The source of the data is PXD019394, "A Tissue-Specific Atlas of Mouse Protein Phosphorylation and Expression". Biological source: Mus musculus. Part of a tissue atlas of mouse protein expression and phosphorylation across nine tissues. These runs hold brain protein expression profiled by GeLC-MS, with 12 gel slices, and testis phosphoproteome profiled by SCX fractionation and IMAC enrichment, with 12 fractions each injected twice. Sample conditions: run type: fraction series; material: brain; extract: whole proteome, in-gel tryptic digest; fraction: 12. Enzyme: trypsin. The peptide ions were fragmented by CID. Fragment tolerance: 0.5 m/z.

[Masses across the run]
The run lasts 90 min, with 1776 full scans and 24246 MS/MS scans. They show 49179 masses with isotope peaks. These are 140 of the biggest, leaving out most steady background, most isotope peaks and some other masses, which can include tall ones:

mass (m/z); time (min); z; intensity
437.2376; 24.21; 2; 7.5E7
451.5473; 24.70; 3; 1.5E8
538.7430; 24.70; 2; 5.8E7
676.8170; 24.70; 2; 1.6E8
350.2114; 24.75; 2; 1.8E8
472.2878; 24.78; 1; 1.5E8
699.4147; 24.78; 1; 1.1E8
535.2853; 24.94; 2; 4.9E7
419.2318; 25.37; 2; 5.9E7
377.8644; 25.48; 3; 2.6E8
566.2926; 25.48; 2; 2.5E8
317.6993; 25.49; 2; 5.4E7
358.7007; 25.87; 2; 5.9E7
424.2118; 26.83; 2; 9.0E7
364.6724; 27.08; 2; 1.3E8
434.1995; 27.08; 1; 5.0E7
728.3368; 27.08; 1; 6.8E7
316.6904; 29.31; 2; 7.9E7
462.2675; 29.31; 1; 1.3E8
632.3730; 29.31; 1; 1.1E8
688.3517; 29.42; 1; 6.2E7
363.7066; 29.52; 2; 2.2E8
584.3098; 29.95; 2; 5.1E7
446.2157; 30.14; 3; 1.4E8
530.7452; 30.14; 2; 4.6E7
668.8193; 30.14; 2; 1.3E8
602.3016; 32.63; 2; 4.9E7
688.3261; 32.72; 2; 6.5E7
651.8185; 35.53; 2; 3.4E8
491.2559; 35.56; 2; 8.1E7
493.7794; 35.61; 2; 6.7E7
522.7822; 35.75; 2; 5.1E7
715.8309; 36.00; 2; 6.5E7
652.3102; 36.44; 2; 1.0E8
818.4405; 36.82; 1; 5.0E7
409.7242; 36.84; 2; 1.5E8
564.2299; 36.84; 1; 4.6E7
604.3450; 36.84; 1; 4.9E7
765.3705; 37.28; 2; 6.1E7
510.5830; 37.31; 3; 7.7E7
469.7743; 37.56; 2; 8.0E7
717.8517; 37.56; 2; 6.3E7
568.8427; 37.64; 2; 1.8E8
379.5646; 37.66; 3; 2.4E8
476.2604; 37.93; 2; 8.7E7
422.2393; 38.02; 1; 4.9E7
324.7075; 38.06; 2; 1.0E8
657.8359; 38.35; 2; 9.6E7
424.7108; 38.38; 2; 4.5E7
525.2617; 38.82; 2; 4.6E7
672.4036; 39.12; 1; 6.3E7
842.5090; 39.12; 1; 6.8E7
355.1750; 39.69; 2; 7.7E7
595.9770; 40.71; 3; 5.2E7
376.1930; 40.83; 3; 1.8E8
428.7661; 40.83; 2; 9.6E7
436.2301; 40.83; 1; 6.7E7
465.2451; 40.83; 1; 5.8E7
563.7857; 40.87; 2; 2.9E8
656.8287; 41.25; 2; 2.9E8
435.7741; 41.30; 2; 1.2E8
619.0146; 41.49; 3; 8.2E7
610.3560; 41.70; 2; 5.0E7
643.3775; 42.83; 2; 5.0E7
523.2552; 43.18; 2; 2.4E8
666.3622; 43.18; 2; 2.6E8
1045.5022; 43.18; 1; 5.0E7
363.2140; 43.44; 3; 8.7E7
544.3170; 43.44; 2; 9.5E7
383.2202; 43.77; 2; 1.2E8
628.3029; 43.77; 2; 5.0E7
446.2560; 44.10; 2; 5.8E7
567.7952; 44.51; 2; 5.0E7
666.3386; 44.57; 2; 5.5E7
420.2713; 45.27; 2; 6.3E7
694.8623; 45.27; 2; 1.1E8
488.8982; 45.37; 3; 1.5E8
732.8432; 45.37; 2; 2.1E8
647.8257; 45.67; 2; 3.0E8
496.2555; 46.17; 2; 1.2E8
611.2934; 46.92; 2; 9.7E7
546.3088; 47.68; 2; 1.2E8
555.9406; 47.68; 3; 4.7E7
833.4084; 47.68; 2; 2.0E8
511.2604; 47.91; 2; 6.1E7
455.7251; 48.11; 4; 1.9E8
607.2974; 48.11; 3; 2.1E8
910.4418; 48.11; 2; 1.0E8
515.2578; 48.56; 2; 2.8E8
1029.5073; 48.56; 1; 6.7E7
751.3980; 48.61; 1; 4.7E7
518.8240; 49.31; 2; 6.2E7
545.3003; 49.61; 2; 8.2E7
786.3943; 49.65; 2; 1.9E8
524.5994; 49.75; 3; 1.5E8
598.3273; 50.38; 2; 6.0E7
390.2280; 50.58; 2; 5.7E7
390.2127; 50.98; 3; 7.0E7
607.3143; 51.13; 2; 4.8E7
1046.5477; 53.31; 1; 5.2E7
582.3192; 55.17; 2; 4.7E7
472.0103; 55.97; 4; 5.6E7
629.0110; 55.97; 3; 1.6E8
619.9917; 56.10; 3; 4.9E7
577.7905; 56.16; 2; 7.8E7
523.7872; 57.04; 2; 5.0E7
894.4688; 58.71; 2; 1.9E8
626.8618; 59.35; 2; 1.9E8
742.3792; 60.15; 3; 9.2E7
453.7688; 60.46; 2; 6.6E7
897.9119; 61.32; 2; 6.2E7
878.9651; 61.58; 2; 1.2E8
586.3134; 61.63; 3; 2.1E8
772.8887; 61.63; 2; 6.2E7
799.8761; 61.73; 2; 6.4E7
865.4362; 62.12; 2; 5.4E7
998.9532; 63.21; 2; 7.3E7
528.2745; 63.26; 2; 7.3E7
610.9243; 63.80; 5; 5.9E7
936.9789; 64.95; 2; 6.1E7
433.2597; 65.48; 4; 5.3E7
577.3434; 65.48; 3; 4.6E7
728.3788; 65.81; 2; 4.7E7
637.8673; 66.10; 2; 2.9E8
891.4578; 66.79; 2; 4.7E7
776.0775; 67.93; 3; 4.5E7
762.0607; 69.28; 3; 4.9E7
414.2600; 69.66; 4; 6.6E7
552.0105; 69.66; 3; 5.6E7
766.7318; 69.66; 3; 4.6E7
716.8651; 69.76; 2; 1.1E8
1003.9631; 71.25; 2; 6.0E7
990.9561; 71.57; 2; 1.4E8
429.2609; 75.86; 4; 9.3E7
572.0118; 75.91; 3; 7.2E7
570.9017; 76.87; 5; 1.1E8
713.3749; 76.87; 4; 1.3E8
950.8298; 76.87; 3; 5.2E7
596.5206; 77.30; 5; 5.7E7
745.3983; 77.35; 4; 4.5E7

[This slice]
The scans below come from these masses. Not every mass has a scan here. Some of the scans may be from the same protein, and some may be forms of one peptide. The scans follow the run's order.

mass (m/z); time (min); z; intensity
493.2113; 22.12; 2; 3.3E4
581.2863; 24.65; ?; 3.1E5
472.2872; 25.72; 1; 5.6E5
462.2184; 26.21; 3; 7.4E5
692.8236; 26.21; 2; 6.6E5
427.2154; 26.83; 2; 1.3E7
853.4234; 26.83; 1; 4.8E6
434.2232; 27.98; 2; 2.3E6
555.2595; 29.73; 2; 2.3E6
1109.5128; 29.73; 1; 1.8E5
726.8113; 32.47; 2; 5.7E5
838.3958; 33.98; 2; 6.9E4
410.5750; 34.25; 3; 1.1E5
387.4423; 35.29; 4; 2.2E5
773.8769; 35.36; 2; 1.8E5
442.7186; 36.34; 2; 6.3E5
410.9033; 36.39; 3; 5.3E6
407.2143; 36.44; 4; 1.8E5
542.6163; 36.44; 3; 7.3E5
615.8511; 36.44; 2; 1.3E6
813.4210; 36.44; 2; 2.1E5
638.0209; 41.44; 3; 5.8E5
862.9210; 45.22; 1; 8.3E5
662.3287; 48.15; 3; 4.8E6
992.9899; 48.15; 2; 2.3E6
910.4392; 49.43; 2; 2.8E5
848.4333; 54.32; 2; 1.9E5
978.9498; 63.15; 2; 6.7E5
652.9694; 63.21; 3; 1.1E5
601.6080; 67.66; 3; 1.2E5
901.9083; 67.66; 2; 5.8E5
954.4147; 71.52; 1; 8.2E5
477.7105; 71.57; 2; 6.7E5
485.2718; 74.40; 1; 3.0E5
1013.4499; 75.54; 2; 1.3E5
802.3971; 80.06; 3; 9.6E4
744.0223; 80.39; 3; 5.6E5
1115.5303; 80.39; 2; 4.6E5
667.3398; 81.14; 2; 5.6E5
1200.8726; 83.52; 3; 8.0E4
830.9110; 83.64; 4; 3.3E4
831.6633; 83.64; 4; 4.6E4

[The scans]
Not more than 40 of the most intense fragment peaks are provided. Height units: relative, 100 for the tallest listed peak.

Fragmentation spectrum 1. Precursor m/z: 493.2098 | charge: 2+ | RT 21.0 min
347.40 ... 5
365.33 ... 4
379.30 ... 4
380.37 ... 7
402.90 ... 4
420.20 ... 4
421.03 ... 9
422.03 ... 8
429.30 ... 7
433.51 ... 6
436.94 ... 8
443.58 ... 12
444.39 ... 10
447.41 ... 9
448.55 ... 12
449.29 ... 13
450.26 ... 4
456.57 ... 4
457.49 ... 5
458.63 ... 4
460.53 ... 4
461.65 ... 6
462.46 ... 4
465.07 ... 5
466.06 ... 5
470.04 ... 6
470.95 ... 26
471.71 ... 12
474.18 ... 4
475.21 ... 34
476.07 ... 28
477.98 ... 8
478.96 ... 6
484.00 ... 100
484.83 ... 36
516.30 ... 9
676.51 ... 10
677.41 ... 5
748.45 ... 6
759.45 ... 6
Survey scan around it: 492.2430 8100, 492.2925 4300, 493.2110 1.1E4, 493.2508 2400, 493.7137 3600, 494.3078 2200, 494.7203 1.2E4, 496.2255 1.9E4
Assignment: no peptide assigned

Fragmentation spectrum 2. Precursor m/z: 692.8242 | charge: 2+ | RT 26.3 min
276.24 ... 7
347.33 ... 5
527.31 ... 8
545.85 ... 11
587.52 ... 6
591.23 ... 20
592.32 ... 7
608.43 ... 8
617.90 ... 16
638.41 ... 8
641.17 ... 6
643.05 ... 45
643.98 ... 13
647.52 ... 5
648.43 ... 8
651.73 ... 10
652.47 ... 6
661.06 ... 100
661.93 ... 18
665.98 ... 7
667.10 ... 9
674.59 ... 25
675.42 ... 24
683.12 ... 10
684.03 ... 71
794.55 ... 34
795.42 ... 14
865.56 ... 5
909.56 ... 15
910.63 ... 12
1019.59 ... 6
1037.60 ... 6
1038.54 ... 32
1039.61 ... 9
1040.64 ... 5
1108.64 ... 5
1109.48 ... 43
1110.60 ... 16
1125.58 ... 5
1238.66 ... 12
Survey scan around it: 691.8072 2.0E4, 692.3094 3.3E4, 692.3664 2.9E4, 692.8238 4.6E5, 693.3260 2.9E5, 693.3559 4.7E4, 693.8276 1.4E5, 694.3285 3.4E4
Assignment: M[+15.9949]KAEDGENYAIK
Conf.: confident, 99%
Fragment matches: 608.43 is y5, 794.55 is y7, 909.56 is y8, 1038.54 is y9, 1109.48 is y10, 276.24 is b2, 347.33 is b3, 591.23 is b5, 648.43 is b6, 1125.58 is b10, 1238.66 is b11, 1037.60 is b9-17, 1108.64 is b10-17, 684.03 is precursor-18^2, 592.32 is b5+i, 795.42 is y7+i, 1039.61 is y9+i, 1110.60 is y10+i

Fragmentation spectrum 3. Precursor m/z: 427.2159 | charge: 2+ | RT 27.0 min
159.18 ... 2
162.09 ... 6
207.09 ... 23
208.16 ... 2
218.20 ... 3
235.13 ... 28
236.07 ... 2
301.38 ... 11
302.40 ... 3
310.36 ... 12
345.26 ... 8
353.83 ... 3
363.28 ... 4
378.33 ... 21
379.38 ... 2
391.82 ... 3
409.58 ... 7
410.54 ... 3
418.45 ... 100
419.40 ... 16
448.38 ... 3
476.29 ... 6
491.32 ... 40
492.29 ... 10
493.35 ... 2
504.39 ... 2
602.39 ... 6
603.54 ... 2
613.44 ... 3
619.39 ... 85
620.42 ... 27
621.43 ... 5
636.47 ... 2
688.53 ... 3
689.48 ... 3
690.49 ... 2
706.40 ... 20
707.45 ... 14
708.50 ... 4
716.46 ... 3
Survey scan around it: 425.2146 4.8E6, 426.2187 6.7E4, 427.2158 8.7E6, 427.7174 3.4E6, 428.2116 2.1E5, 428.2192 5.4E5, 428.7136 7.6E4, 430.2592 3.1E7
Assignment: FSQIC[+57.0215]AK
Conf.: confident, 99%
Fragment matches: 218.20 is y2, 378.33 is y3, 491.32 is y4, 619.39 is y5, 310.36 is y5^2, 706.40 is y6, 353.83 is y6^2, 235.13 is b2, 363.28 is b3, 476.29 is b4, 636.47 is b5, 602.39 is y5-17, 207.09 is a2, 418.45 is precursor-18^2, 379.38 is y3+i, 492.29 is y4+i, 603.54 is y5-17+i, 620.42 is y5+i

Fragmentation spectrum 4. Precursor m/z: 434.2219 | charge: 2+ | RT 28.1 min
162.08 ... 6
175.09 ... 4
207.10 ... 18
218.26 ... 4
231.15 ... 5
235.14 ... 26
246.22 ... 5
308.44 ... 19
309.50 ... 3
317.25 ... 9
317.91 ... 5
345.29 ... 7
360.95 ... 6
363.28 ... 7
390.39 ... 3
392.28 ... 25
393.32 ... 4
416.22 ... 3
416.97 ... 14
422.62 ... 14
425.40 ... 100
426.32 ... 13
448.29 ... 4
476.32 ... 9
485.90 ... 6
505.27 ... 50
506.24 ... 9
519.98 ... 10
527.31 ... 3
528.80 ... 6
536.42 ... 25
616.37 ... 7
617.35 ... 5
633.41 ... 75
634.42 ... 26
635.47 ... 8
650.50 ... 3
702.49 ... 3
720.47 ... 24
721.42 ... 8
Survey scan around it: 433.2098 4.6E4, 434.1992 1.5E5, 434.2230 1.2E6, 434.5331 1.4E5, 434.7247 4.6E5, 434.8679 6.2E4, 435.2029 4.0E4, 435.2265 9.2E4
Against scan 3, the neutral mass is about 14.01 Da heavier. The peaks in common include that scan's b2, b3, b4 and y2. Shifted by that mass, divided by the ion's charge: that scan's b5 to 650.50, y3 to 392.28, y4 to 505.27, y5 to 633.41, y5^2 to 317.25.
Assignment: FSQIC[+71.0371]AK
Conf.: likely, 75%
Fragment matches: 218.26 is y2, 392.28 is y3, 505.27 is y4, 633.41 is y5, 317.25 is y5^2, 720.47 is y6, 360.95 is y6^2, 235.14 is b2, 363.28 is b3, 476.32 is b4, 650.50 is b5, 721.42 is b6, 616.37 is y5-17, 702.49 is y6-18, 345.29 is b3-18, 207.10 is a2, 448.29 is a4, 425.40 is precursor-18^2, 393.32 is y3+i, 506.24 is y4+i, 634.42 is y5+i

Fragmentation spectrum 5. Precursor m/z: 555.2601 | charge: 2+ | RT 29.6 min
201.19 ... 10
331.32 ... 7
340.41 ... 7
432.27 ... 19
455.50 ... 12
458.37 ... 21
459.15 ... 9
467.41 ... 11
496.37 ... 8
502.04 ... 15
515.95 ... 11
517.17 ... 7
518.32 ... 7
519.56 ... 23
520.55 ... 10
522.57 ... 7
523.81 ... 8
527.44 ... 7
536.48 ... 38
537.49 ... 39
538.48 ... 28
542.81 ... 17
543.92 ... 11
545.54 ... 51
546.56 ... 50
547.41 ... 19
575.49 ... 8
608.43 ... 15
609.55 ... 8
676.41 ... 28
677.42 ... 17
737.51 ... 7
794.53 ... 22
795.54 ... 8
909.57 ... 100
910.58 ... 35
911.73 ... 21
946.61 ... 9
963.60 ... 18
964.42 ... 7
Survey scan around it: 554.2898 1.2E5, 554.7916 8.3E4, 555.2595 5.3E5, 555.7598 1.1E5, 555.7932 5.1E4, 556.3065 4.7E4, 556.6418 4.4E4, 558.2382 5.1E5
Relative to scan 2, the neutral mass is about 275.13 Da lighter. Shared peaks include that scan's y5, y7 and y8. Shifted by that mass: that scan's b11 to 963.60 (b9 here).
Assignment: AEDGENYAIK
Conf.: confident, 99%
Fragment matches: 331.32 is y3, 608.43 is y5, 737.51 is y6, 794.53 is y7, 909.57 is y8, 455.50 is y8^2, 201.19 is b2, 963.60 is b9, 609.55 is y5+i, 795.54 is y7+i, 910.58 is y8+i, 964.42 is b9+i

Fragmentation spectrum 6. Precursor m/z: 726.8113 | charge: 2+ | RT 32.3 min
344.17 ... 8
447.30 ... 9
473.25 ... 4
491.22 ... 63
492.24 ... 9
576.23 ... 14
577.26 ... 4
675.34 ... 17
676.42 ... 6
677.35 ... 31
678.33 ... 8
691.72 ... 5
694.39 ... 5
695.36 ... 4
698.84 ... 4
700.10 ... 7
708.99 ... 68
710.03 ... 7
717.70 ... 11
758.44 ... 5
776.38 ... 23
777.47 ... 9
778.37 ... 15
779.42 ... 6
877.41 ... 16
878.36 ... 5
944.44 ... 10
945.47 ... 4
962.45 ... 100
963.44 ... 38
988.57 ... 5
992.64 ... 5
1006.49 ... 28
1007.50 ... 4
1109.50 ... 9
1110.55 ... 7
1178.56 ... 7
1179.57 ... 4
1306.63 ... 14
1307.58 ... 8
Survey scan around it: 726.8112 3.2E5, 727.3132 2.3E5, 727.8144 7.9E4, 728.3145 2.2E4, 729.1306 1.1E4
Assignment: TELM[+15.9949]PSTTEGDQQ
Conf.: confident, 99%
Fragment matches: 447.30 is y4, 576.23 is y5, 677.35 is y6, 778.37 is y7, 962.45 is y9, 1109.50 is y10, 344.17 is b3, 491.22 is b4, 675.34 is b6, 776.38 is b7, 877.41 is b8, 1006.49 is b9, 1178.56 is b11, 1306.63 is b12, 944.44 is y9-18, 473.25 is b4-18, 758.44 is b7-18, 988.57 is b9-18, 717.70 is precursor-18^2, 492.24 is b4+i, 577.26 is y5+i, 676.42 is b6+i, 678.33 is y6+i, 777.47 is b7+i, 779.42 is y7+i, 878.36 is b8+i, 963.44 is y9+i, 1007.50 is b9+i, 1110.55 is y10+i, 1179.57 is b11+i, 1307.58 is b12+i

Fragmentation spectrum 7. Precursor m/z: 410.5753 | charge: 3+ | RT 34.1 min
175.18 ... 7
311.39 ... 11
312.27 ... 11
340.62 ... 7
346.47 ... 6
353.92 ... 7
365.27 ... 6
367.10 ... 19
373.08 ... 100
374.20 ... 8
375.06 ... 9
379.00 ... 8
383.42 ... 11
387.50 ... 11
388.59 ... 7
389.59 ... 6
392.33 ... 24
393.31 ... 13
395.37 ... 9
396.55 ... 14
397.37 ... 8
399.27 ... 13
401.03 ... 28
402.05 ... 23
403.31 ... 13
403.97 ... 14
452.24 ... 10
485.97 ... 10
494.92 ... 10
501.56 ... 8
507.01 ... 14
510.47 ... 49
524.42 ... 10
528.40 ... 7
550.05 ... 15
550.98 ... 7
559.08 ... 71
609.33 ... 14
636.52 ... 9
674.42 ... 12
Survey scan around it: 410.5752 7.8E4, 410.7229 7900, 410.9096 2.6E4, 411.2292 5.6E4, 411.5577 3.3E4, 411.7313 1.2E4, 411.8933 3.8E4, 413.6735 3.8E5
Assignment: LPVQNGPIVHR
Conf.: confident, 99%
Fragment matches: 175.18 is y1, 524.42 is y4, 311.39 is y5^2, 510.47 is y9^2, 340.62 is y9^3, 559.08 is y10^2, 373.08 is y10^3, 609.33 is b6, 353.92 is b7^2, 528.40 is b10^2

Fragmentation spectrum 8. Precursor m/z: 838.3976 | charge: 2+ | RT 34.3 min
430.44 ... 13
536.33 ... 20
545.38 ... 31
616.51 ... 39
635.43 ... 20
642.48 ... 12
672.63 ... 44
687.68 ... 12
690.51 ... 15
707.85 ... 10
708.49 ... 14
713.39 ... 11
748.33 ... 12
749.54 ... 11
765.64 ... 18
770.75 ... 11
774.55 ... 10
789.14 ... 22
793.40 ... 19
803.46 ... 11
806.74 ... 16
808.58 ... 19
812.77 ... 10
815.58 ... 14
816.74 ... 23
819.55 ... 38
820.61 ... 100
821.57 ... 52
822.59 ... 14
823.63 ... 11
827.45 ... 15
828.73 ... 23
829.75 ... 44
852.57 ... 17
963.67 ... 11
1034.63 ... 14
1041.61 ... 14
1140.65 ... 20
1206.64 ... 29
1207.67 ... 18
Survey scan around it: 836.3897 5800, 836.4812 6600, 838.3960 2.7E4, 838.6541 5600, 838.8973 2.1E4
Assignment: FNAHGDANTIVC[+71.0371]NTK
Conf.: likely, 70%
Fragment matches: 536.33 is y4, 635.43 is y5, 963.67 is y8, 1034.63 is y9, 1206.64 is y11, 672.63 is y12^2, 707.85 is y13^2, 642.48 is b6, 713.39 is b7, 827.45 is b8, 1041.61 is b10, 1140.65 is b11, 829.75 is precursor-18^2, 1207.67 is y11+i

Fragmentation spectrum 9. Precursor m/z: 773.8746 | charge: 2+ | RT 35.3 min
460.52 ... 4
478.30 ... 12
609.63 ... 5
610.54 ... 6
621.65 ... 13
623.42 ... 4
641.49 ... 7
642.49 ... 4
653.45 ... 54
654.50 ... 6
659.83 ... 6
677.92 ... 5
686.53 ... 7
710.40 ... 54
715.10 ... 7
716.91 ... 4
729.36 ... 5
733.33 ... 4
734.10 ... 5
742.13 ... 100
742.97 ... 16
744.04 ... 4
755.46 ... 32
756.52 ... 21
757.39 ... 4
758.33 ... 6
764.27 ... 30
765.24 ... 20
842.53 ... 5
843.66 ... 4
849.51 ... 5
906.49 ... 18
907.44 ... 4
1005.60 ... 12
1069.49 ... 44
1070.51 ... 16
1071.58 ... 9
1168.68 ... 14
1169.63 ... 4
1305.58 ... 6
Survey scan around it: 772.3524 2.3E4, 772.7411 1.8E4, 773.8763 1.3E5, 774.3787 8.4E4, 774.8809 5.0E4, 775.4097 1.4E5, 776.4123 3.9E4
Assignment: KIHVYGYSM[+15.9949]GYGR
Conf.: confident, 99%
Fragment matches: 686.53 is y6, 849.51 is y7, 906.49 is y8, 1069.49 is y9, 1168.68 is y10, 1305.58 is y11, 653.45 is y11^2, 478.30 is b4, 641.49 is b5, 460.52 is b4-18, 623.42 is b5-18, 642.49 is b5+i, 907.44 is y8+i, 1070.51 is y9+i, 1169.63 is y10+i

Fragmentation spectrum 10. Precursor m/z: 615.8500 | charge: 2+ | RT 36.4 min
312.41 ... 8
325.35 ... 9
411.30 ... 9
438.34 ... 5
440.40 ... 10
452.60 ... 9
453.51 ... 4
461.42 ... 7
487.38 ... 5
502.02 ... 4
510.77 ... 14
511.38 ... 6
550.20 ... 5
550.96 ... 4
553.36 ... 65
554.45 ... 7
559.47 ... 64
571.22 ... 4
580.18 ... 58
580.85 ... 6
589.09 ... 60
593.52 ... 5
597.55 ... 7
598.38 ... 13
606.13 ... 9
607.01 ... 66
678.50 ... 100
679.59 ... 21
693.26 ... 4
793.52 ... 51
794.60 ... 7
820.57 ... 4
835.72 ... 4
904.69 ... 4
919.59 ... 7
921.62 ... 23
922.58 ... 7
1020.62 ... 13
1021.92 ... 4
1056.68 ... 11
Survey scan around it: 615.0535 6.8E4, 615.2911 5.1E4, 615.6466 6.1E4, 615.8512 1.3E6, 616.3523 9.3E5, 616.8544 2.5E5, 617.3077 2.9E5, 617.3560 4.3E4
Assignment: LPVQN[+0.9840]GPIVHR
Conf.: confident, 99%
Fragment matches: 312.41 is y2, 411.30 is y3, 678.50 is y6, 793.52 is y7, 921.62 is y8, 461.42 is y8^2, 1020.62 is y9, 510.77 is y9^2, 559.47 is y10^2, 438.34 is b4, 553.36 is b5, 820.57 is b8, 919.59 is b9, 1056.68 is b10, 607.01 is precursor-18^2, 554.45 is b5+i, 679.59 is y6+i, 794.60 is y7+i, 922.58 is y8+i

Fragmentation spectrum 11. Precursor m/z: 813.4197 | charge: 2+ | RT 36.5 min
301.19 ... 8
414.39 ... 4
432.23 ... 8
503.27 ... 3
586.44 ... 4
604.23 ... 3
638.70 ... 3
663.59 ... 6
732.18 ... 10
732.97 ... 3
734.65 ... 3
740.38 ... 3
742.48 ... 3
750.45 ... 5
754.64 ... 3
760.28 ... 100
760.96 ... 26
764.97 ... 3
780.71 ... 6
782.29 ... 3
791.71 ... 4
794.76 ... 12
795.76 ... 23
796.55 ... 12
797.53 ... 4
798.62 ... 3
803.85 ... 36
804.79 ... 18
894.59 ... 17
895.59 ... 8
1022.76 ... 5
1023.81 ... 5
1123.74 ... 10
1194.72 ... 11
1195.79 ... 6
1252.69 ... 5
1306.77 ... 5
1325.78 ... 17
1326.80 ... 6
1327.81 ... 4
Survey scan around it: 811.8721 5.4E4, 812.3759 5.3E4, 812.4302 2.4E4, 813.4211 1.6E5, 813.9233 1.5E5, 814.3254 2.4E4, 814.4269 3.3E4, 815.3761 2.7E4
Assignment: YHMATKPYTIVSSK
Conf.: confident, 99%
Fragment matches: 894.59 is y8, 1022.76 is y9, 1123.74 is y10, 1194.72 is y11, 1325.78 is y12, 663.59 is y12^2, 732.18 is y13^2, 301.19 is b2, 432.23 is b3, 503.27 is b4, 604.23 is b5, 740.38 is b13^2, 586.44 is b5-18, 895.59 is y8+i, 1195.79 is y11+i, 1326.80 is y12+i

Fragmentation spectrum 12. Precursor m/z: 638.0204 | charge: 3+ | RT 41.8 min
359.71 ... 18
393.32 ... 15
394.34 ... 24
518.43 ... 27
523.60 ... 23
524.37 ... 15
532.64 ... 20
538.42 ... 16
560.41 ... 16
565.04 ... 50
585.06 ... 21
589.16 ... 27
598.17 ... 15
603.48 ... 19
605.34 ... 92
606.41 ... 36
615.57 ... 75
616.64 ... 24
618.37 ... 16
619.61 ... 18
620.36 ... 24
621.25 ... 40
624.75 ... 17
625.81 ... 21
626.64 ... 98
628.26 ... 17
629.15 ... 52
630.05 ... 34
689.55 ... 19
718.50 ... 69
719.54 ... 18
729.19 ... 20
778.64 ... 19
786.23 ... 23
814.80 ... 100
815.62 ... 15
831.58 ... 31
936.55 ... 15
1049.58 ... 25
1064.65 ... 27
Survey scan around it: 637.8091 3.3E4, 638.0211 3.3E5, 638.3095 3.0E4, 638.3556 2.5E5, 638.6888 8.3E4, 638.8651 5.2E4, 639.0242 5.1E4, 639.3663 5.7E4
Assignment: unassigned

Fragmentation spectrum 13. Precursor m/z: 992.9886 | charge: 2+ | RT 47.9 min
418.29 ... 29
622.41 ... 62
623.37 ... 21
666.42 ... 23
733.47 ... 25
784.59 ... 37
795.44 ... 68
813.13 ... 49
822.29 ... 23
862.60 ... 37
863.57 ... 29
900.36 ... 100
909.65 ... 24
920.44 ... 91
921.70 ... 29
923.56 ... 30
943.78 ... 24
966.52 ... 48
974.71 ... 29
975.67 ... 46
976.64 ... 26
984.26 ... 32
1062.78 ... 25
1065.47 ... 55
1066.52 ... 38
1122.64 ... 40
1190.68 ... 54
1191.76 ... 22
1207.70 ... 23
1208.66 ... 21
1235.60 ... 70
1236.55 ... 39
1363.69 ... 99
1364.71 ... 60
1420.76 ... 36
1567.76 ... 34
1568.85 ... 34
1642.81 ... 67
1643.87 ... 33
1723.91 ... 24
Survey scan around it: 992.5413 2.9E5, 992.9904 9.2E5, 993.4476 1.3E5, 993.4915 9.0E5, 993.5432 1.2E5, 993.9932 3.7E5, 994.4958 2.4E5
Assignment: [+57.0215]-ERPPEEGAAAGLQGFGVDK
Conf.: possible, 55%
Also possible: E[+57.0215]RPPEEGAAAGLQGFGVDK - unlikely, 30%
The doubt is over which residue is modified.
Fragment matches (first sequence): 418.29 is y4, 622.41 is y6, 920.44 is y9, 1062.78 is y11, 1190.68 is y13, 1642.81 is y17, 822.29 is y17^2, 900.36 is y18^2, 666.42 is b5, 795.44 is b6, 923.56 is b8, 1065.47 is b10, 1122.64 is b11, 1235.60 is b12, 1363.69 is b13, 1420.76 is b14, 1567.76 is b15, 784.59 is b15^2, 1723.91 is b17, 862.60 is b17^2, 733.47 is y7-17, 1207.70 is a12, 813.13 is b16^2 or y17-18^2, 984.26 is precursor-18^2, 623.37 is y6+i, 1066.52 is b10+i, 1191.76 is y13+i, 1236.55 is b12+i, 1364.71 is b13+i, 1568.85 is b15+i, 1643.87 is y17+i

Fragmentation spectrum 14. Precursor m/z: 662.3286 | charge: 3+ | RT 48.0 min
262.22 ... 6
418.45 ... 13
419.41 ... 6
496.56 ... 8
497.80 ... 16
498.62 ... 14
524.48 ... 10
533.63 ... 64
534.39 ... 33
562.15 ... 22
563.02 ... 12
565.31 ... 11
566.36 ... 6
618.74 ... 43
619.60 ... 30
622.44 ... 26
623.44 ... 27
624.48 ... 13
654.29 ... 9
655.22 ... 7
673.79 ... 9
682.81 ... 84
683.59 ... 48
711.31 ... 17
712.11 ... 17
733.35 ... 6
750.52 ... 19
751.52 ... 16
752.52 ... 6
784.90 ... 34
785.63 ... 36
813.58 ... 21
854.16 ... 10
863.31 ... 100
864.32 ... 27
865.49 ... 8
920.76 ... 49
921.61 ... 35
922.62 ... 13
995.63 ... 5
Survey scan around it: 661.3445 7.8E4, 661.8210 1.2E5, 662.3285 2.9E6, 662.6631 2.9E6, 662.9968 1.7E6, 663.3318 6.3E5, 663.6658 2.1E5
Assignment: ERPPE[+57.0215]EGAAAGLQGFGVDK
Conf.: unlikely, 10%
Also possible: ERPPEE[+57.0215]GAAAGLQGFGVDK - unlikely, 10%; E[+57.0215]RPPEEGAAAGLQGFGVDK - unlikely, 10%; [+57.0215]-ERPPEEGAAAGLQGFGVDK - unlikely, 5%
The doubt is over which residue is modified.
Fragment matches (first sequence): 262.22 is y2, 418.45 is y4, 565.31 is y5, 622.44 is y6, 750.52 is y7, 496.56 is y10^2, 497.80 is b9^2, 533.63 is b10^2, 562.15 is b11^2, 618.74 is b12^2, 682.81 is b13^2, 711.31 is b14^2, 733.35 is y7-17, 524.48 is b10-18^2, 673.79 is b13-18^2 or b13-17^2

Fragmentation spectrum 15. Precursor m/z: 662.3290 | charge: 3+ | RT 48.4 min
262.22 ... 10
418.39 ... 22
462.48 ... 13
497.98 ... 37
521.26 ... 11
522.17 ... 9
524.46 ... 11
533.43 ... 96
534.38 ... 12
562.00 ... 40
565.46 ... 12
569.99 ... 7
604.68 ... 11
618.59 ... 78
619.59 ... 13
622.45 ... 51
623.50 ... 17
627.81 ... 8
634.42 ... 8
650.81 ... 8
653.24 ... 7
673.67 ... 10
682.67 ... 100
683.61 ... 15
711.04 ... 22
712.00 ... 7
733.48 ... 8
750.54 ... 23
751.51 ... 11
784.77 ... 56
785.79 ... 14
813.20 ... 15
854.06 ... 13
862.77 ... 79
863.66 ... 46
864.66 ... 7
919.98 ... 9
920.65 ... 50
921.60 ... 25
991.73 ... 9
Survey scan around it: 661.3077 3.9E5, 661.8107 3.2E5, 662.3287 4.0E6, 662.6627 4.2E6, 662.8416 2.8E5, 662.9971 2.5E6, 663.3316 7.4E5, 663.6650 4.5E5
Assignment: ERPPE[+57.0215]EGAAAGLQGFGVDK
Conf.: unlikely, 20%
Also possible: ERPPEE[+57.0215]GAAAGLQGFGVDK - unlikely, 20%; E[+57.0215]RPPEEGAAAGLQGFGVDK - unlikely, 20%; [+57.0215]-ERPPEEGAAAGLQGFGVDK - unlikely, 10%
The doubt is over which residue is modified.
Fragment matches (first sequence): 262.22 is y2, 418.39 is y4, 565.46 is y5, 622.45 is y6, 750.54 is y7, 920.65 is y9, 991.73 is y10, 497.98 is b9^2, 533.43 is b10^2, 562.00 is b11^2, 618.59 is b12^2, 682.67 is b13^2, 711.04 is b14^2, 784.77 is b15^2, 813.20 is b16^2, 862.77 is b17^2, 733.48 is y7-17, 524.46 is b10-18^2, 673.67 is b13-18^2, 462.48 is b8^2 or b4-18, 623.50 is y6+i, 751.51 is y7+i, 921.60 is y9+i

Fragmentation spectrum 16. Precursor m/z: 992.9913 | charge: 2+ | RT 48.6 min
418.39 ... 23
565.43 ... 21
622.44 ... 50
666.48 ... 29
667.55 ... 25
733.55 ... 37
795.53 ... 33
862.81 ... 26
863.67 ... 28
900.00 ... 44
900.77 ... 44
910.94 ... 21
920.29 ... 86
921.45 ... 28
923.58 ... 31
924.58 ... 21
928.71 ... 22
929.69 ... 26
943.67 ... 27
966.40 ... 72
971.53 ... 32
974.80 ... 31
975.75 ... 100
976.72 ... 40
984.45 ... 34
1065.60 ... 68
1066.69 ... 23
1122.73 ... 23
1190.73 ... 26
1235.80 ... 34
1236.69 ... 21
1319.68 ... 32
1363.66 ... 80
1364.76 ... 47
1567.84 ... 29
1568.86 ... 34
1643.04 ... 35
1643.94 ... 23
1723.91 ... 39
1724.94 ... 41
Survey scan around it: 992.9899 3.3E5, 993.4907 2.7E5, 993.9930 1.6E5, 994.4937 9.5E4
Assignment: [+57.0215]-ERPPEEGAAAGLQGFGVDK
Conf.: possible, 40%
Also possible: E[+57.0215]RPPEEGAAAGLQGFGVDK - unlikely, 25%; ERPPE[+57.0215]EGAAAGLQGFGVDK - unlikely, 5%
The doubt is over which residue is modified.
Fragment matches (first sequence): 418.39 is y4, 565.43 is y5, 622.44 is y6, 863.67 is y8, 1190.73 is y13, 1319.68 is y14, 1643.04 is y17, 900.00 is y18^2, 666.48 is b5, 795.53 is b6, 923.58 is b8, 1065.60 is b10, 1122.73 is b11, 1235.80 is b12, 1363.66 is b13, 1567.84 is b15, 1723.91 is b17, 862.81 is b17^2, 920.29 is b18^2 or y9, 984.45 is precursor-18^2, 924.58 is b8+i, 1066.69 is b10+i, 1236.69 is b12+i, 1364.76 is b13+i, 1568.86 is b15+i, 1643.94 is y17+i, 1724.94 is b17+i

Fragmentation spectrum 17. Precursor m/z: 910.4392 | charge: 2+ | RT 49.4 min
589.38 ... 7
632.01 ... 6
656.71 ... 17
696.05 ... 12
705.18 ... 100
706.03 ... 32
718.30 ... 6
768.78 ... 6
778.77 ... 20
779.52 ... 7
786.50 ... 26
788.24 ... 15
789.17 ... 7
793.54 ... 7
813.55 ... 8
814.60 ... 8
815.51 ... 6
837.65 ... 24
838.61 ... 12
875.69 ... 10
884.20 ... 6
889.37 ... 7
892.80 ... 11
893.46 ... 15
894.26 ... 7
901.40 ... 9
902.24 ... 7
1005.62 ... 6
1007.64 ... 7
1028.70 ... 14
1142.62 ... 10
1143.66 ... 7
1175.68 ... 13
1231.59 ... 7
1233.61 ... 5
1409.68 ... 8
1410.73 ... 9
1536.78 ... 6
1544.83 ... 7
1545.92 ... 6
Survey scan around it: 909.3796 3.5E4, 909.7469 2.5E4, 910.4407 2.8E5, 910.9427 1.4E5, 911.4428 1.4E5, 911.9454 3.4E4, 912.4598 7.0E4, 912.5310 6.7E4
Assignment: FHYMVHTSLDVVDEK
Conf.: likely, 80%
Also possible: TYFPHFDVSHGSAQVK - unlikely, 10%
Another sequence also explains some of the peaks.
Fragment matches (first sequence): 589.38 is y5, 1005.62 is y9, 1142.62 is y10, 1231.59 is b10, 1544.83 is b13, 901.40 is precursor-18^2, 1143.66 is y10+i, 1545.92 is b13+i

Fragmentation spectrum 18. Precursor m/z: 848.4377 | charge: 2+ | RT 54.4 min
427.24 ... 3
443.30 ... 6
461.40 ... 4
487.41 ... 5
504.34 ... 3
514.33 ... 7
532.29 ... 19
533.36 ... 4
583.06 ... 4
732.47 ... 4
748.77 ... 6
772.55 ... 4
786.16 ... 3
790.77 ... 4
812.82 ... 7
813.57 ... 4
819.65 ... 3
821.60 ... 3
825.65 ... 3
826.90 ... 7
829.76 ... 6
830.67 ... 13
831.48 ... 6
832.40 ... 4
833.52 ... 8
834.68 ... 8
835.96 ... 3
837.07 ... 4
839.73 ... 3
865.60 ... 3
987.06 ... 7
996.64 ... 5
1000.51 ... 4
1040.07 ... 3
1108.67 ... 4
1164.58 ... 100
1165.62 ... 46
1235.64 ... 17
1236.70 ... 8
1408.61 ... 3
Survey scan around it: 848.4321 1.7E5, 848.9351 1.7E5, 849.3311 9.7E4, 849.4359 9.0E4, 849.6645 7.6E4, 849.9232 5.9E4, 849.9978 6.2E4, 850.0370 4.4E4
Assignment: EAFLAPAYTEQSQIK
Conf.: probable, 90%
Fragment matches: 732.47 is y6, 833.52 is y7, 996.64 is y8, 1164.58 is y10, 583.06 is y10^2, 1235.64 is y11, 461.40 is b4, 532.29 is b5, 443.30 is b4-18, 514.33 is b5-18, 504.34 is a5, 533.36 is b5+i, 1165.62 is y10+i, 1236.70 is y11+i

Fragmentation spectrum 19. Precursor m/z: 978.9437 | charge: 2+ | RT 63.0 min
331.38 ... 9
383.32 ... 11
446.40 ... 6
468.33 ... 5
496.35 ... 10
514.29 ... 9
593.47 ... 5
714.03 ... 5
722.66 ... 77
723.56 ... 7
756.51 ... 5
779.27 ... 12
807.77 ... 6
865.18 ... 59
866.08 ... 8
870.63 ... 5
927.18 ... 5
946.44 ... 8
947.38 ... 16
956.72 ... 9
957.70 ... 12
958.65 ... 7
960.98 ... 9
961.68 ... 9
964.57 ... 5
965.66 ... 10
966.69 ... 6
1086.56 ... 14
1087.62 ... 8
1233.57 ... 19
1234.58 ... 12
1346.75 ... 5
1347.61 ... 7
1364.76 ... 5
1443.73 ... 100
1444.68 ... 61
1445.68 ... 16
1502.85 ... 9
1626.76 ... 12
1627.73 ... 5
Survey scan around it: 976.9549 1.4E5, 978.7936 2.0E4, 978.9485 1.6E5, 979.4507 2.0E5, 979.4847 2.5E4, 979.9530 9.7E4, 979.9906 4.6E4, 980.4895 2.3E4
Assignment: EVN[+0.9840]GLPIM[+15.9949]ESNYFDPSK
Conf.: probable, 85%
Fragment matches: 331.38 is y3, 446.40 is y4, 756.51 is y6, 870.63 is y7, 957.70 is y8, 1086.56 is y9, 1233.57 is y10, 1443.73 is y12, 722.66 is y12^2, 779.27 is y13^2, 807.77 is y14^2, 865.18 is y15^2, 514.29 is b5, 1087.62 is b10, 1364.76 is b12, 1626.76 is b14, 383.32 is b4-18, 496.35 is b5-18, 1347.61 is b12-17, 958.65 is y8+i, 1234.58 is y10+i, 1444.68 is y12+i, 1627.73 is b14+i

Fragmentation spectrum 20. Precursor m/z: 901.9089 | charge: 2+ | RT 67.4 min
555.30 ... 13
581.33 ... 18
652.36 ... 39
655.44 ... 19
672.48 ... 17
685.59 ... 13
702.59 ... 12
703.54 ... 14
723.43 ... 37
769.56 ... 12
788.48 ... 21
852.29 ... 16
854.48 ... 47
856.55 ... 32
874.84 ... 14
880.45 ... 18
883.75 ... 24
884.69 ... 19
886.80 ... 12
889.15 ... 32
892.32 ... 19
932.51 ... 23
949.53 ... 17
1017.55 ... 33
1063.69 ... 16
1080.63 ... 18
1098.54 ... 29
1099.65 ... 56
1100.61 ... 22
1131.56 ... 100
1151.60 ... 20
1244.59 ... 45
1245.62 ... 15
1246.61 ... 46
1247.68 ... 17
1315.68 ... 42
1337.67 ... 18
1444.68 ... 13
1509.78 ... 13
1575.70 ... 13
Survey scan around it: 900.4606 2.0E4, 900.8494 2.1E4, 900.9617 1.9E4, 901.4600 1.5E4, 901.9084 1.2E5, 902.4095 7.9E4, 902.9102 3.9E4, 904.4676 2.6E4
Assignment: LNMEAINYMAADGDFK
Conf.: confident, 99%
Fragment matches: 581.33 is y5, 652.36 is y6, 723.43 is y7, 854.48 is y8, 1017.55 is y9, 1131.56 is y10, 1244.59 is y11, 1315.68 is y12, 1444.68 is y13, 1575.70 is y14, 788.48 is y14^2, 672.48 is b6, 949.53 is b8, 1080.63 is b9, 1151.60 is b10, 1337.67 is b12, 1509.78 is b14, 655.44 is b6-17, 769.56 is b7-17, 932.51 is b8-17, 1245.62 is y11+i

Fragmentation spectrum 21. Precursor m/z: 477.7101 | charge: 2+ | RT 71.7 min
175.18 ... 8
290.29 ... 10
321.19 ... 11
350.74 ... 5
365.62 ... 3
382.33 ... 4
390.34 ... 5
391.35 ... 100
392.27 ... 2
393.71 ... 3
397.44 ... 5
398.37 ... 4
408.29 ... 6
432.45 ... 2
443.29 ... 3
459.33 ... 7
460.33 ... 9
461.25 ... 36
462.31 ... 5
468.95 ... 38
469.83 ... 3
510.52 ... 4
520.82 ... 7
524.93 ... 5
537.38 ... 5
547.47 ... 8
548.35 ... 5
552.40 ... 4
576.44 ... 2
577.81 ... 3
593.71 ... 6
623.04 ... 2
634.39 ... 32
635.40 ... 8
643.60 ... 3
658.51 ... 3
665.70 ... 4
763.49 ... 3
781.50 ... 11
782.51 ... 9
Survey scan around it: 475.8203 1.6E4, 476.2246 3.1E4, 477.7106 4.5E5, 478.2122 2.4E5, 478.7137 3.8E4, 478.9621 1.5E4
Assignment: [+42.0106]-MFSAWDR
Conf.: confident, 98%
Fragment matches: 175.18 is y1, 290.29 is y2, 547.47 is y4, 634.39 is y5, 781.50 is y6, 391.35 is y6^2, 321.19 is b2, 408.29 is b3, 459.33 is y3-17, 763.49 is y6-18, 390.34 is b3-18, 461.25 is b4-18, 468.95 is precursor-18^2, 462.31 is b4-18+i, 635.40 is y5+i

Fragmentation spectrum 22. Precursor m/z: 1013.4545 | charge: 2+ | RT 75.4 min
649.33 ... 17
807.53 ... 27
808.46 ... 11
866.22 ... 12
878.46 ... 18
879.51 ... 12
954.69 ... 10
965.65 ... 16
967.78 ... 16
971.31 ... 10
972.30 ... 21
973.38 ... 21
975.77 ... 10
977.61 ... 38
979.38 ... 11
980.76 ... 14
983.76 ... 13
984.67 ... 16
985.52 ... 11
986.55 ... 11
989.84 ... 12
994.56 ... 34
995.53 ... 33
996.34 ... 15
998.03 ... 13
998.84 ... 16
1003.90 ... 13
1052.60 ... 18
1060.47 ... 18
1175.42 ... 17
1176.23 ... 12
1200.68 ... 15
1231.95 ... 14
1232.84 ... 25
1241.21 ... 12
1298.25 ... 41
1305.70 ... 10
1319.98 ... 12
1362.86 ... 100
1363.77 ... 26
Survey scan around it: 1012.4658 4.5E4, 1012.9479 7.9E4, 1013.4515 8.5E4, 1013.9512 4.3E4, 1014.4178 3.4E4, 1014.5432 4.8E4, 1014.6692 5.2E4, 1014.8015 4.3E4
Assignment: unassigned

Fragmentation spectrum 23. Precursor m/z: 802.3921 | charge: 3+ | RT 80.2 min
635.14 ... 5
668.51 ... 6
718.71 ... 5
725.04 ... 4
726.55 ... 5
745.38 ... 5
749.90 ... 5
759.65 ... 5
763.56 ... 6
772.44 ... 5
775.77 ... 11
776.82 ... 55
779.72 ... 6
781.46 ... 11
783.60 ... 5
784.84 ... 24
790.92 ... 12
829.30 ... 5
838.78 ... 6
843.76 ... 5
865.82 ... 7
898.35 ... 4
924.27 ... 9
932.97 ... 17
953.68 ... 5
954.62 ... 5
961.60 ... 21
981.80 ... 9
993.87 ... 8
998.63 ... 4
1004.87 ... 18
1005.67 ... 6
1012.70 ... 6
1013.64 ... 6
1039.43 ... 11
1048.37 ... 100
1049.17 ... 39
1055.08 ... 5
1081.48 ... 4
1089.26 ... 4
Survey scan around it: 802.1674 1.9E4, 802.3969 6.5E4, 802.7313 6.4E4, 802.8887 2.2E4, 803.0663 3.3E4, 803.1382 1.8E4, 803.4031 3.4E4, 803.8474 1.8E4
Assignment: YM[+15.9949]SSGPVVAMVWQGLDVVHASR
Conf.: probable, 90%
Fragment matches: 668.51 is y6, 783.60 is y7, 953.68 is y9, 784.84 is y14^2, 932.97 is y17^2, 1004.87 is y19^2, 1048.37 is y20^2

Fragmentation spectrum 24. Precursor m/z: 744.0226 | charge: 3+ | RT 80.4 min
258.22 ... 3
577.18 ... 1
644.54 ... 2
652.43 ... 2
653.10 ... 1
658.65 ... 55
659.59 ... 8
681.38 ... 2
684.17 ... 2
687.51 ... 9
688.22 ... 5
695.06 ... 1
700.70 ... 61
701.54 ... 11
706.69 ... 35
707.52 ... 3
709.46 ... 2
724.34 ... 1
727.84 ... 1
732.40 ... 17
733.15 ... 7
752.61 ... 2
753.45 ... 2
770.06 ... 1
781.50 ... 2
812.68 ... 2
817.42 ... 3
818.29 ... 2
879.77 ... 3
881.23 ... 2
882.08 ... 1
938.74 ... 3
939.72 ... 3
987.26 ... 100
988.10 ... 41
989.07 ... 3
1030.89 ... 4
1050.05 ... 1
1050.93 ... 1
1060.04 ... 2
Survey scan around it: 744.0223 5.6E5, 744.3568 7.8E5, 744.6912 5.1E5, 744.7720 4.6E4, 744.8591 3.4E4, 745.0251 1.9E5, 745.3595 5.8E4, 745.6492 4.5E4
Assignment: [+42.0106]-AGSPDQEGFFNLLTHVQGDR
Conf.: probable, 90%
Fragment matches: 752.61 is y13^2, 938.74 is y16^2, 987.26 is y17^2, 658.65 is y17^3, 1030.89 is y18^2, 687.51 is y18^3, 706.69 is y19^3, 258.22 is b3, 700.70 is b13-18^2 or y19-18^3

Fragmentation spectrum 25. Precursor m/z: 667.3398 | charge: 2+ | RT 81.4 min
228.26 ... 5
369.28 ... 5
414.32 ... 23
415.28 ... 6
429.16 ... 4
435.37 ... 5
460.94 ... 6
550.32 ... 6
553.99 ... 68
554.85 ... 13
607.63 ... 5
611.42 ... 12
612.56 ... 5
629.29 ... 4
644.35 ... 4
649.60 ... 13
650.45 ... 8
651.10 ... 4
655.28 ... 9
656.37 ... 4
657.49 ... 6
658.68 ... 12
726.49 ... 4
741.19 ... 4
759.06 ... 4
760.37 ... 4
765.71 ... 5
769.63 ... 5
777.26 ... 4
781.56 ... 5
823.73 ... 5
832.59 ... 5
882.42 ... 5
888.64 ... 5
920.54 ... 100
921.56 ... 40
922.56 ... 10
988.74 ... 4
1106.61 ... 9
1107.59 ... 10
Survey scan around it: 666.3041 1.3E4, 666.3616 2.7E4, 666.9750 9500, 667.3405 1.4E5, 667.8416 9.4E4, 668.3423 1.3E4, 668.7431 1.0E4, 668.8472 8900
Assignment: LNWPC[+57.0215]LDFLR
Conf.: confident, 99%
Fragment matches: 435.37 is y3, 550.32 is y4, 920.54 is y7, 460.94 is y7^2, 1106.61 is y8, 553.99 is y8^2, 228.26 is b2, 414.32 is b3, 882.42 is b7-17, 658.68 is precursor-18^2, 415.28 is b3+i, 921.56 is y7+i

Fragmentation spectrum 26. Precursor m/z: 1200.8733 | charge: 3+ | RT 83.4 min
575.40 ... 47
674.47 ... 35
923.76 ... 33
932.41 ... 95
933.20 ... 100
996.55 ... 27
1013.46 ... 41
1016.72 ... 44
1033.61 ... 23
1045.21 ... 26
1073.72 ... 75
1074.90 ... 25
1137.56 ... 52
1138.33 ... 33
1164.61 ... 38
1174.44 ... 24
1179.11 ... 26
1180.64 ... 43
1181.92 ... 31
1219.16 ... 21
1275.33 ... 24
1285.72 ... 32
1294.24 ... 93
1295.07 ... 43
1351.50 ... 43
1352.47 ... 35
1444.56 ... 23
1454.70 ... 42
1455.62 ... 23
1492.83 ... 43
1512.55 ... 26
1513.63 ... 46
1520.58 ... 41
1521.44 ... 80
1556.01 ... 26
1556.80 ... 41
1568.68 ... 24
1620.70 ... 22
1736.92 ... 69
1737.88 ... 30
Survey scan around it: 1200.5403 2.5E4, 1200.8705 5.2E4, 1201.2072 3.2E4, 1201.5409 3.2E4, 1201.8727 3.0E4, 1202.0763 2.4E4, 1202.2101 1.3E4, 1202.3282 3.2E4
Assignment: C[+57.0215]SLQAGPGQNPESQGGPAPEMDNLMDMLVNTQGR at M+1
Conf.: possible, 55%
Also possible: C[+57.0215]SLQAGPGQN[+0.9840]PESQGGPAPEMDNLMDMLVNTQGR - unlikely, 15%; C[+57.0215]SLQAGPGQNPESQ[+0.9840]GGPAPEMDNLMDMLVNTQGR - unlikely, 10%; C[+57.0215]SLQAGPGQNPESQGGPAPEMDN[+0.9840]LMDMLVNTQGR - unlikely, 5%
Fragment matches (first sequence): 575.40 is y5, 674.47 is y6, 1033.61 is y9, 1164.61 is y10, 1016.72 is y18^2, 1045.21 is y19^2, 1073.72 is y20^2, 1137.56 is y21^2, 1294.24 is y24^2, 1351.50 is y25^2, 1520.58 is y29^2, 1556.01 is y30^2, 1013.46 is b10, 1454.70 is b14, 1568.68 is b16, 1736.92 is b18, 1513.63 is b29^2, 996.55 is b10-17, 1275.33 is b25-18^2, 1455.62 is b14+i, 1737.88 is b18+i

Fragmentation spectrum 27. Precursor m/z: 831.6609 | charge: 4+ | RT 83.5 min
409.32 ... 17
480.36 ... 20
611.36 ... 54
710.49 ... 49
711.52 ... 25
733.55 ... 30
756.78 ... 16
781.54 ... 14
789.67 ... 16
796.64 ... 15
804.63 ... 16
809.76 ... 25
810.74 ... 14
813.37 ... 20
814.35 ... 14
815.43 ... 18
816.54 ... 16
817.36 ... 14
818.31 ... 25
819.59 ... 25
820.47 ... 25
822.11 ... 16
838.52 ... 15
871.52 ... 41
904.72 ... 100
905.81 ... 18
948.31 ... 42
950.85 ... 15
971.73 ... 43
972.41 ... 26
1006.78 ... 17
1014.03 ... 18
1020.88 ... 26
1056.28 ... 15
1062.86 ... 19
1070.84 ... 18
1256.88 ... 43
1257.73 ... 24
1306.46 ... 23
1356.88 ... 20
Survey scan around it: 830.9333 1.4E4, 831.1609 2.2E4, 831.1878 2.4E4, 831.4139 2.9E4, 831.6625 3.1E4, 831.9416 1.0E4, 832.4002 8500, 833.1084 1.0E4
Assignment: TYAGVVSSQLSQLPQHSIDQGAEDVVMAFSR at M+3
Conf.: possible, 45%
Also possible: TYAGVVSSQLSQLPQHSIDQ[+0.9840]GAEDVVMAFSR at M+2 - unlikely, 15%; TYAGVVSSQLSQ[+0.9840]LPQHSIDQGAEDVVMAFSR at M+2 - unlikely, 10%; TYAGVVSSQ[+0.9840]LSQLPQHSIDQGAEDVVMAFSR at M+2 - unlikely, 10%
Either deamidation, or the instrument picked a heavier isotope.
Fragment matches (first sequence): 409.32 is y3, 480.36 is y4, 611.36 is y5, 710.49 is y6, 809.76 is y7, 813.37 is y15^2, 1070.84 is b20^2, 1256.88 is b24^2, 1306.46 is b25^2, 1356.88 is y25-18^2, 1006.78 is b19^2 or b10, 711.52 is y6+i, 810.74 is y7+i

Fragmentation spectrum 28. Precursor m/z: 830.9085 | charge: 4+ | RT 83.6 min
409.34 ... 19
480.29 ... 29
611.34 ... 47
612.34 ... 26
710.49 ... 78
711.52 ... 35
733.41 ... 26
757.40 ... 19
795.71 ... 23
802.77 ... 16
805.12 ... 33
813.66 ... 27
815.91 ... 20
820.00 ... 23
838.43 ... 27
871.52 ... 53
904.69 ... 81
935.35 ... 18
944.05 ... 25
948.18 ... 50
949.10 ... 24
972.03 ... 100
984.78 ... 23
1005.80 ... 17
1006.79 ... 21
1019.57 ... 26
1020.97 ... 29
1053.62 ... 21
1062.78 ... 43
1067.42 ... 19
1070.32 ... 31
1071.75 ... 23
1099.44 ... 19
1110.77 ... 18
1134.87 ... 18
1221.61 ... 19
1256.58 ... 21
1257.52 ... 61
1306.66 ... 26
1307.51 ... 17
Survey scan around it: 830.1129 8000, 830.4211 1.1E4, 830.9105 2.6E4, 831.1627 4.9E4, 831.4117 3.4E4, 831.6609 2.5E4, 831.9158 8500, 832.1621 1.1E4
Assignment: TYAGVVSSQLSQLPQHSIDQGAEDVVMAFSR
Conf.: probable, 90%
Fragment matches: 409.34 is y3, 480.29 is y4, 611.34 is y5, 710.49 is y6, 1053.62 is y9, 944.05 is y26^3, 1019.57 is y29^3, 1221.61 is b12, 1006.79 is b19^2, 1070.32 is b20^2, 1099.44 is b21^2, 1134.87 is b22^2, 1256.58 is b24^2, 711.52 is y6+i

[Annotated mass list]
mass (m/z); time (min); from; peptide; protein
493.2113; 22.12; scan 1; unknown; -
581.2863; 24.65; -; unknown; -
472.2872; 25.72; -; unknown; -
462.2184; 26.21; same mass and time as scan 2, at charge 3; M[+15.9949]KAEDGENYAIK; Tbca
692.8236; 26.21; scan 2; M[+15.9949]KAEDGENYAIK; Tbca
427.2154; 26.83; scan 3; FSQIC[+57.0215]AK; Atp5f1e
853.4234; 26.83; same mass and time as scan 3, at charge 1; FSQIC[+57.0215]AK; Atp5f1e
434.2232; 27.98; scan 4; FSQIC[+71.0371]AK (uncertain); Atp5f1e, if the peptide is right
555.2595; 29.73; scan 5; AEDGENYAIK; Tbca
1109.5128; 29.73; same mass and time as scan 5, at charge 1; AEDGENYAIK; Tbca
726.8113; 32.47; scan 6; TELM[+15.9949]PSTTEGDQQ; Cmtm5
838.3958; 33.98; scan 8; FNAHGDANTIVC[+71.0371]NTK (uncertain); Lgals1, if the peptide is right
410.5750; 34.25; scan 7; LPVQNGPIVHR; Synj2bp
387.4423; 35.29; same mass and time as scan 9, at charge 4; KIHVYGYSM[+15.9949]GYGR; Phpt1
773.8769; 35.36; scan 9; KIHVYGYSM[+15.9949]GYGR; Phpt1
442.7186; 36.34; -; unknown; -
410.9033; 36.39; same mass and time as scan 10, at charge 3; LPVQN[+0.9840]GPIVHR; Synj2bp
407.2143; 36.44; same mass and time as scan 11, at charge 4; YHMATKPYTIVSSK; Ndufb6
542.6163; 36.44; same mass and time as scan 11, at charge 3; YHMATKPYTIVSSK; Ndufb6
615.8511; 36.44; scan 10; LPVQN[+0.9840]GPIVHR; Synj2bp
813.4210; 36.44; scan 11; YHMATKPYTIVSSK; Ndufb6
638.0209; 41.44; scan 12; unknown; -
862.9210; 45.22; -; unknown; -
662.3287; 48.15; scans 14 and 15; ERPPE[+57.0215]EGAAAGLQGFGVDK (only a guess); Cmtm5, if the peptide is right
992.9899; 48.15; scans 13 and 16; [+57.0215]-ERPPEEGAAAGLQGFGVDK (site uncertain); Cmtm5
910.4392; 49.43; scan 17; FHYMVHTSLDVVDEK (uncertain); Trappc2l, if the peptide is right
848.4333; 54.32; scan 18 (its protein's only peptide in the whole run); EAFLAPAYTEQSQIK; Psenen (rests on one peptide)
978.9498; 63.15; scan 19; EVN[+0.9840]GLPIM[+15.9949]ESNYFDPSK; Ndufb11
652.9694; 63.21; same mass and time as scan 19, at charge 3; EVN[+0.9840]GLPIM[+15.9949]ESNYFDPSK; Ndufb11
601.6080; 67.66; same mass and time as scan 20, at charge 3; LNMEAINYMAADGDFK; Lgals1
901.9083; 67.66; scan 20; LNMEAINYMAADGDFK; Lgals1
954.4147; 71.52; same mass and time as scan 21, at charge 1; [+42.0106]-MFSAWDR; Cmtm5
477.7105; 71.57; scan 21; [+42.0106]-MFSAWDR; Cmtm5
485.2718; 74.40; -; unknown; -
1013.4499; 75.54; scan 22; unknown; -
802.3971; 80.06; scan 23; YM[+15.9949]SSGPVVAMVWQGLDVVHASR; Nme3
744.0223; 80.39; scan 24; [+42.0106]-AGSPDQEGFFNLLTHVQGDR; Pcp2
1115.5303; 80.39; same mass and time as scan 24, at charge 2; [+42.0106]-AGSPDQEGFFNLLTHVQGDR; Pcp2
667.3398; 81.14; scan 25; LNWPC[+57.0215]LDFLR; Cmtm5
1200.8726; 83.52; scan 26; C[+57.0215]SLQAGPGQNPESQGGPAPEMDNLMDMLVNTQGR at M+1 (modification uncertain); Pcp2
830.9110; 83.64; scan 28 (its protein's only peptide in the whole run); TYAGVVSSQLSQLPQHSIDQGAEDVVMAFSR; Ctnnbip1 (rests on one peptide)
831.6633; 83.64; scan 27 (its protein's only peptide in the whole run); TYAGVVSSQLSQLPQHSIDQGAEDVVMAFSR at M+3 (only a guess); Ctnnbip1, if the peptide is right (rests on one peptide)

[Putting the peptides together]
- Scans 2 and 5: 2 peptides of Tubulin-specific chaperone A (Tbca, P48428). These scans cover residues 40-51 of its 108 residues.
- Scans 6, 13, 21 and 25: 4 peptides of CKLF-like MARVEL transmembrane domain-containing protein 5 (Cmtm5, Q9D6G9). These scans cover residues 1-7, 9-27, 88-97 and 144-156 of its 156 residues. Scans 14, 15 and 16 may belong here too.
- Scans 24 and 26: 2 peptides of Purkinje cell protein 2 (Pcp2, P12660). These scans cover residues 2-21 and 27-60 of its 120 residues.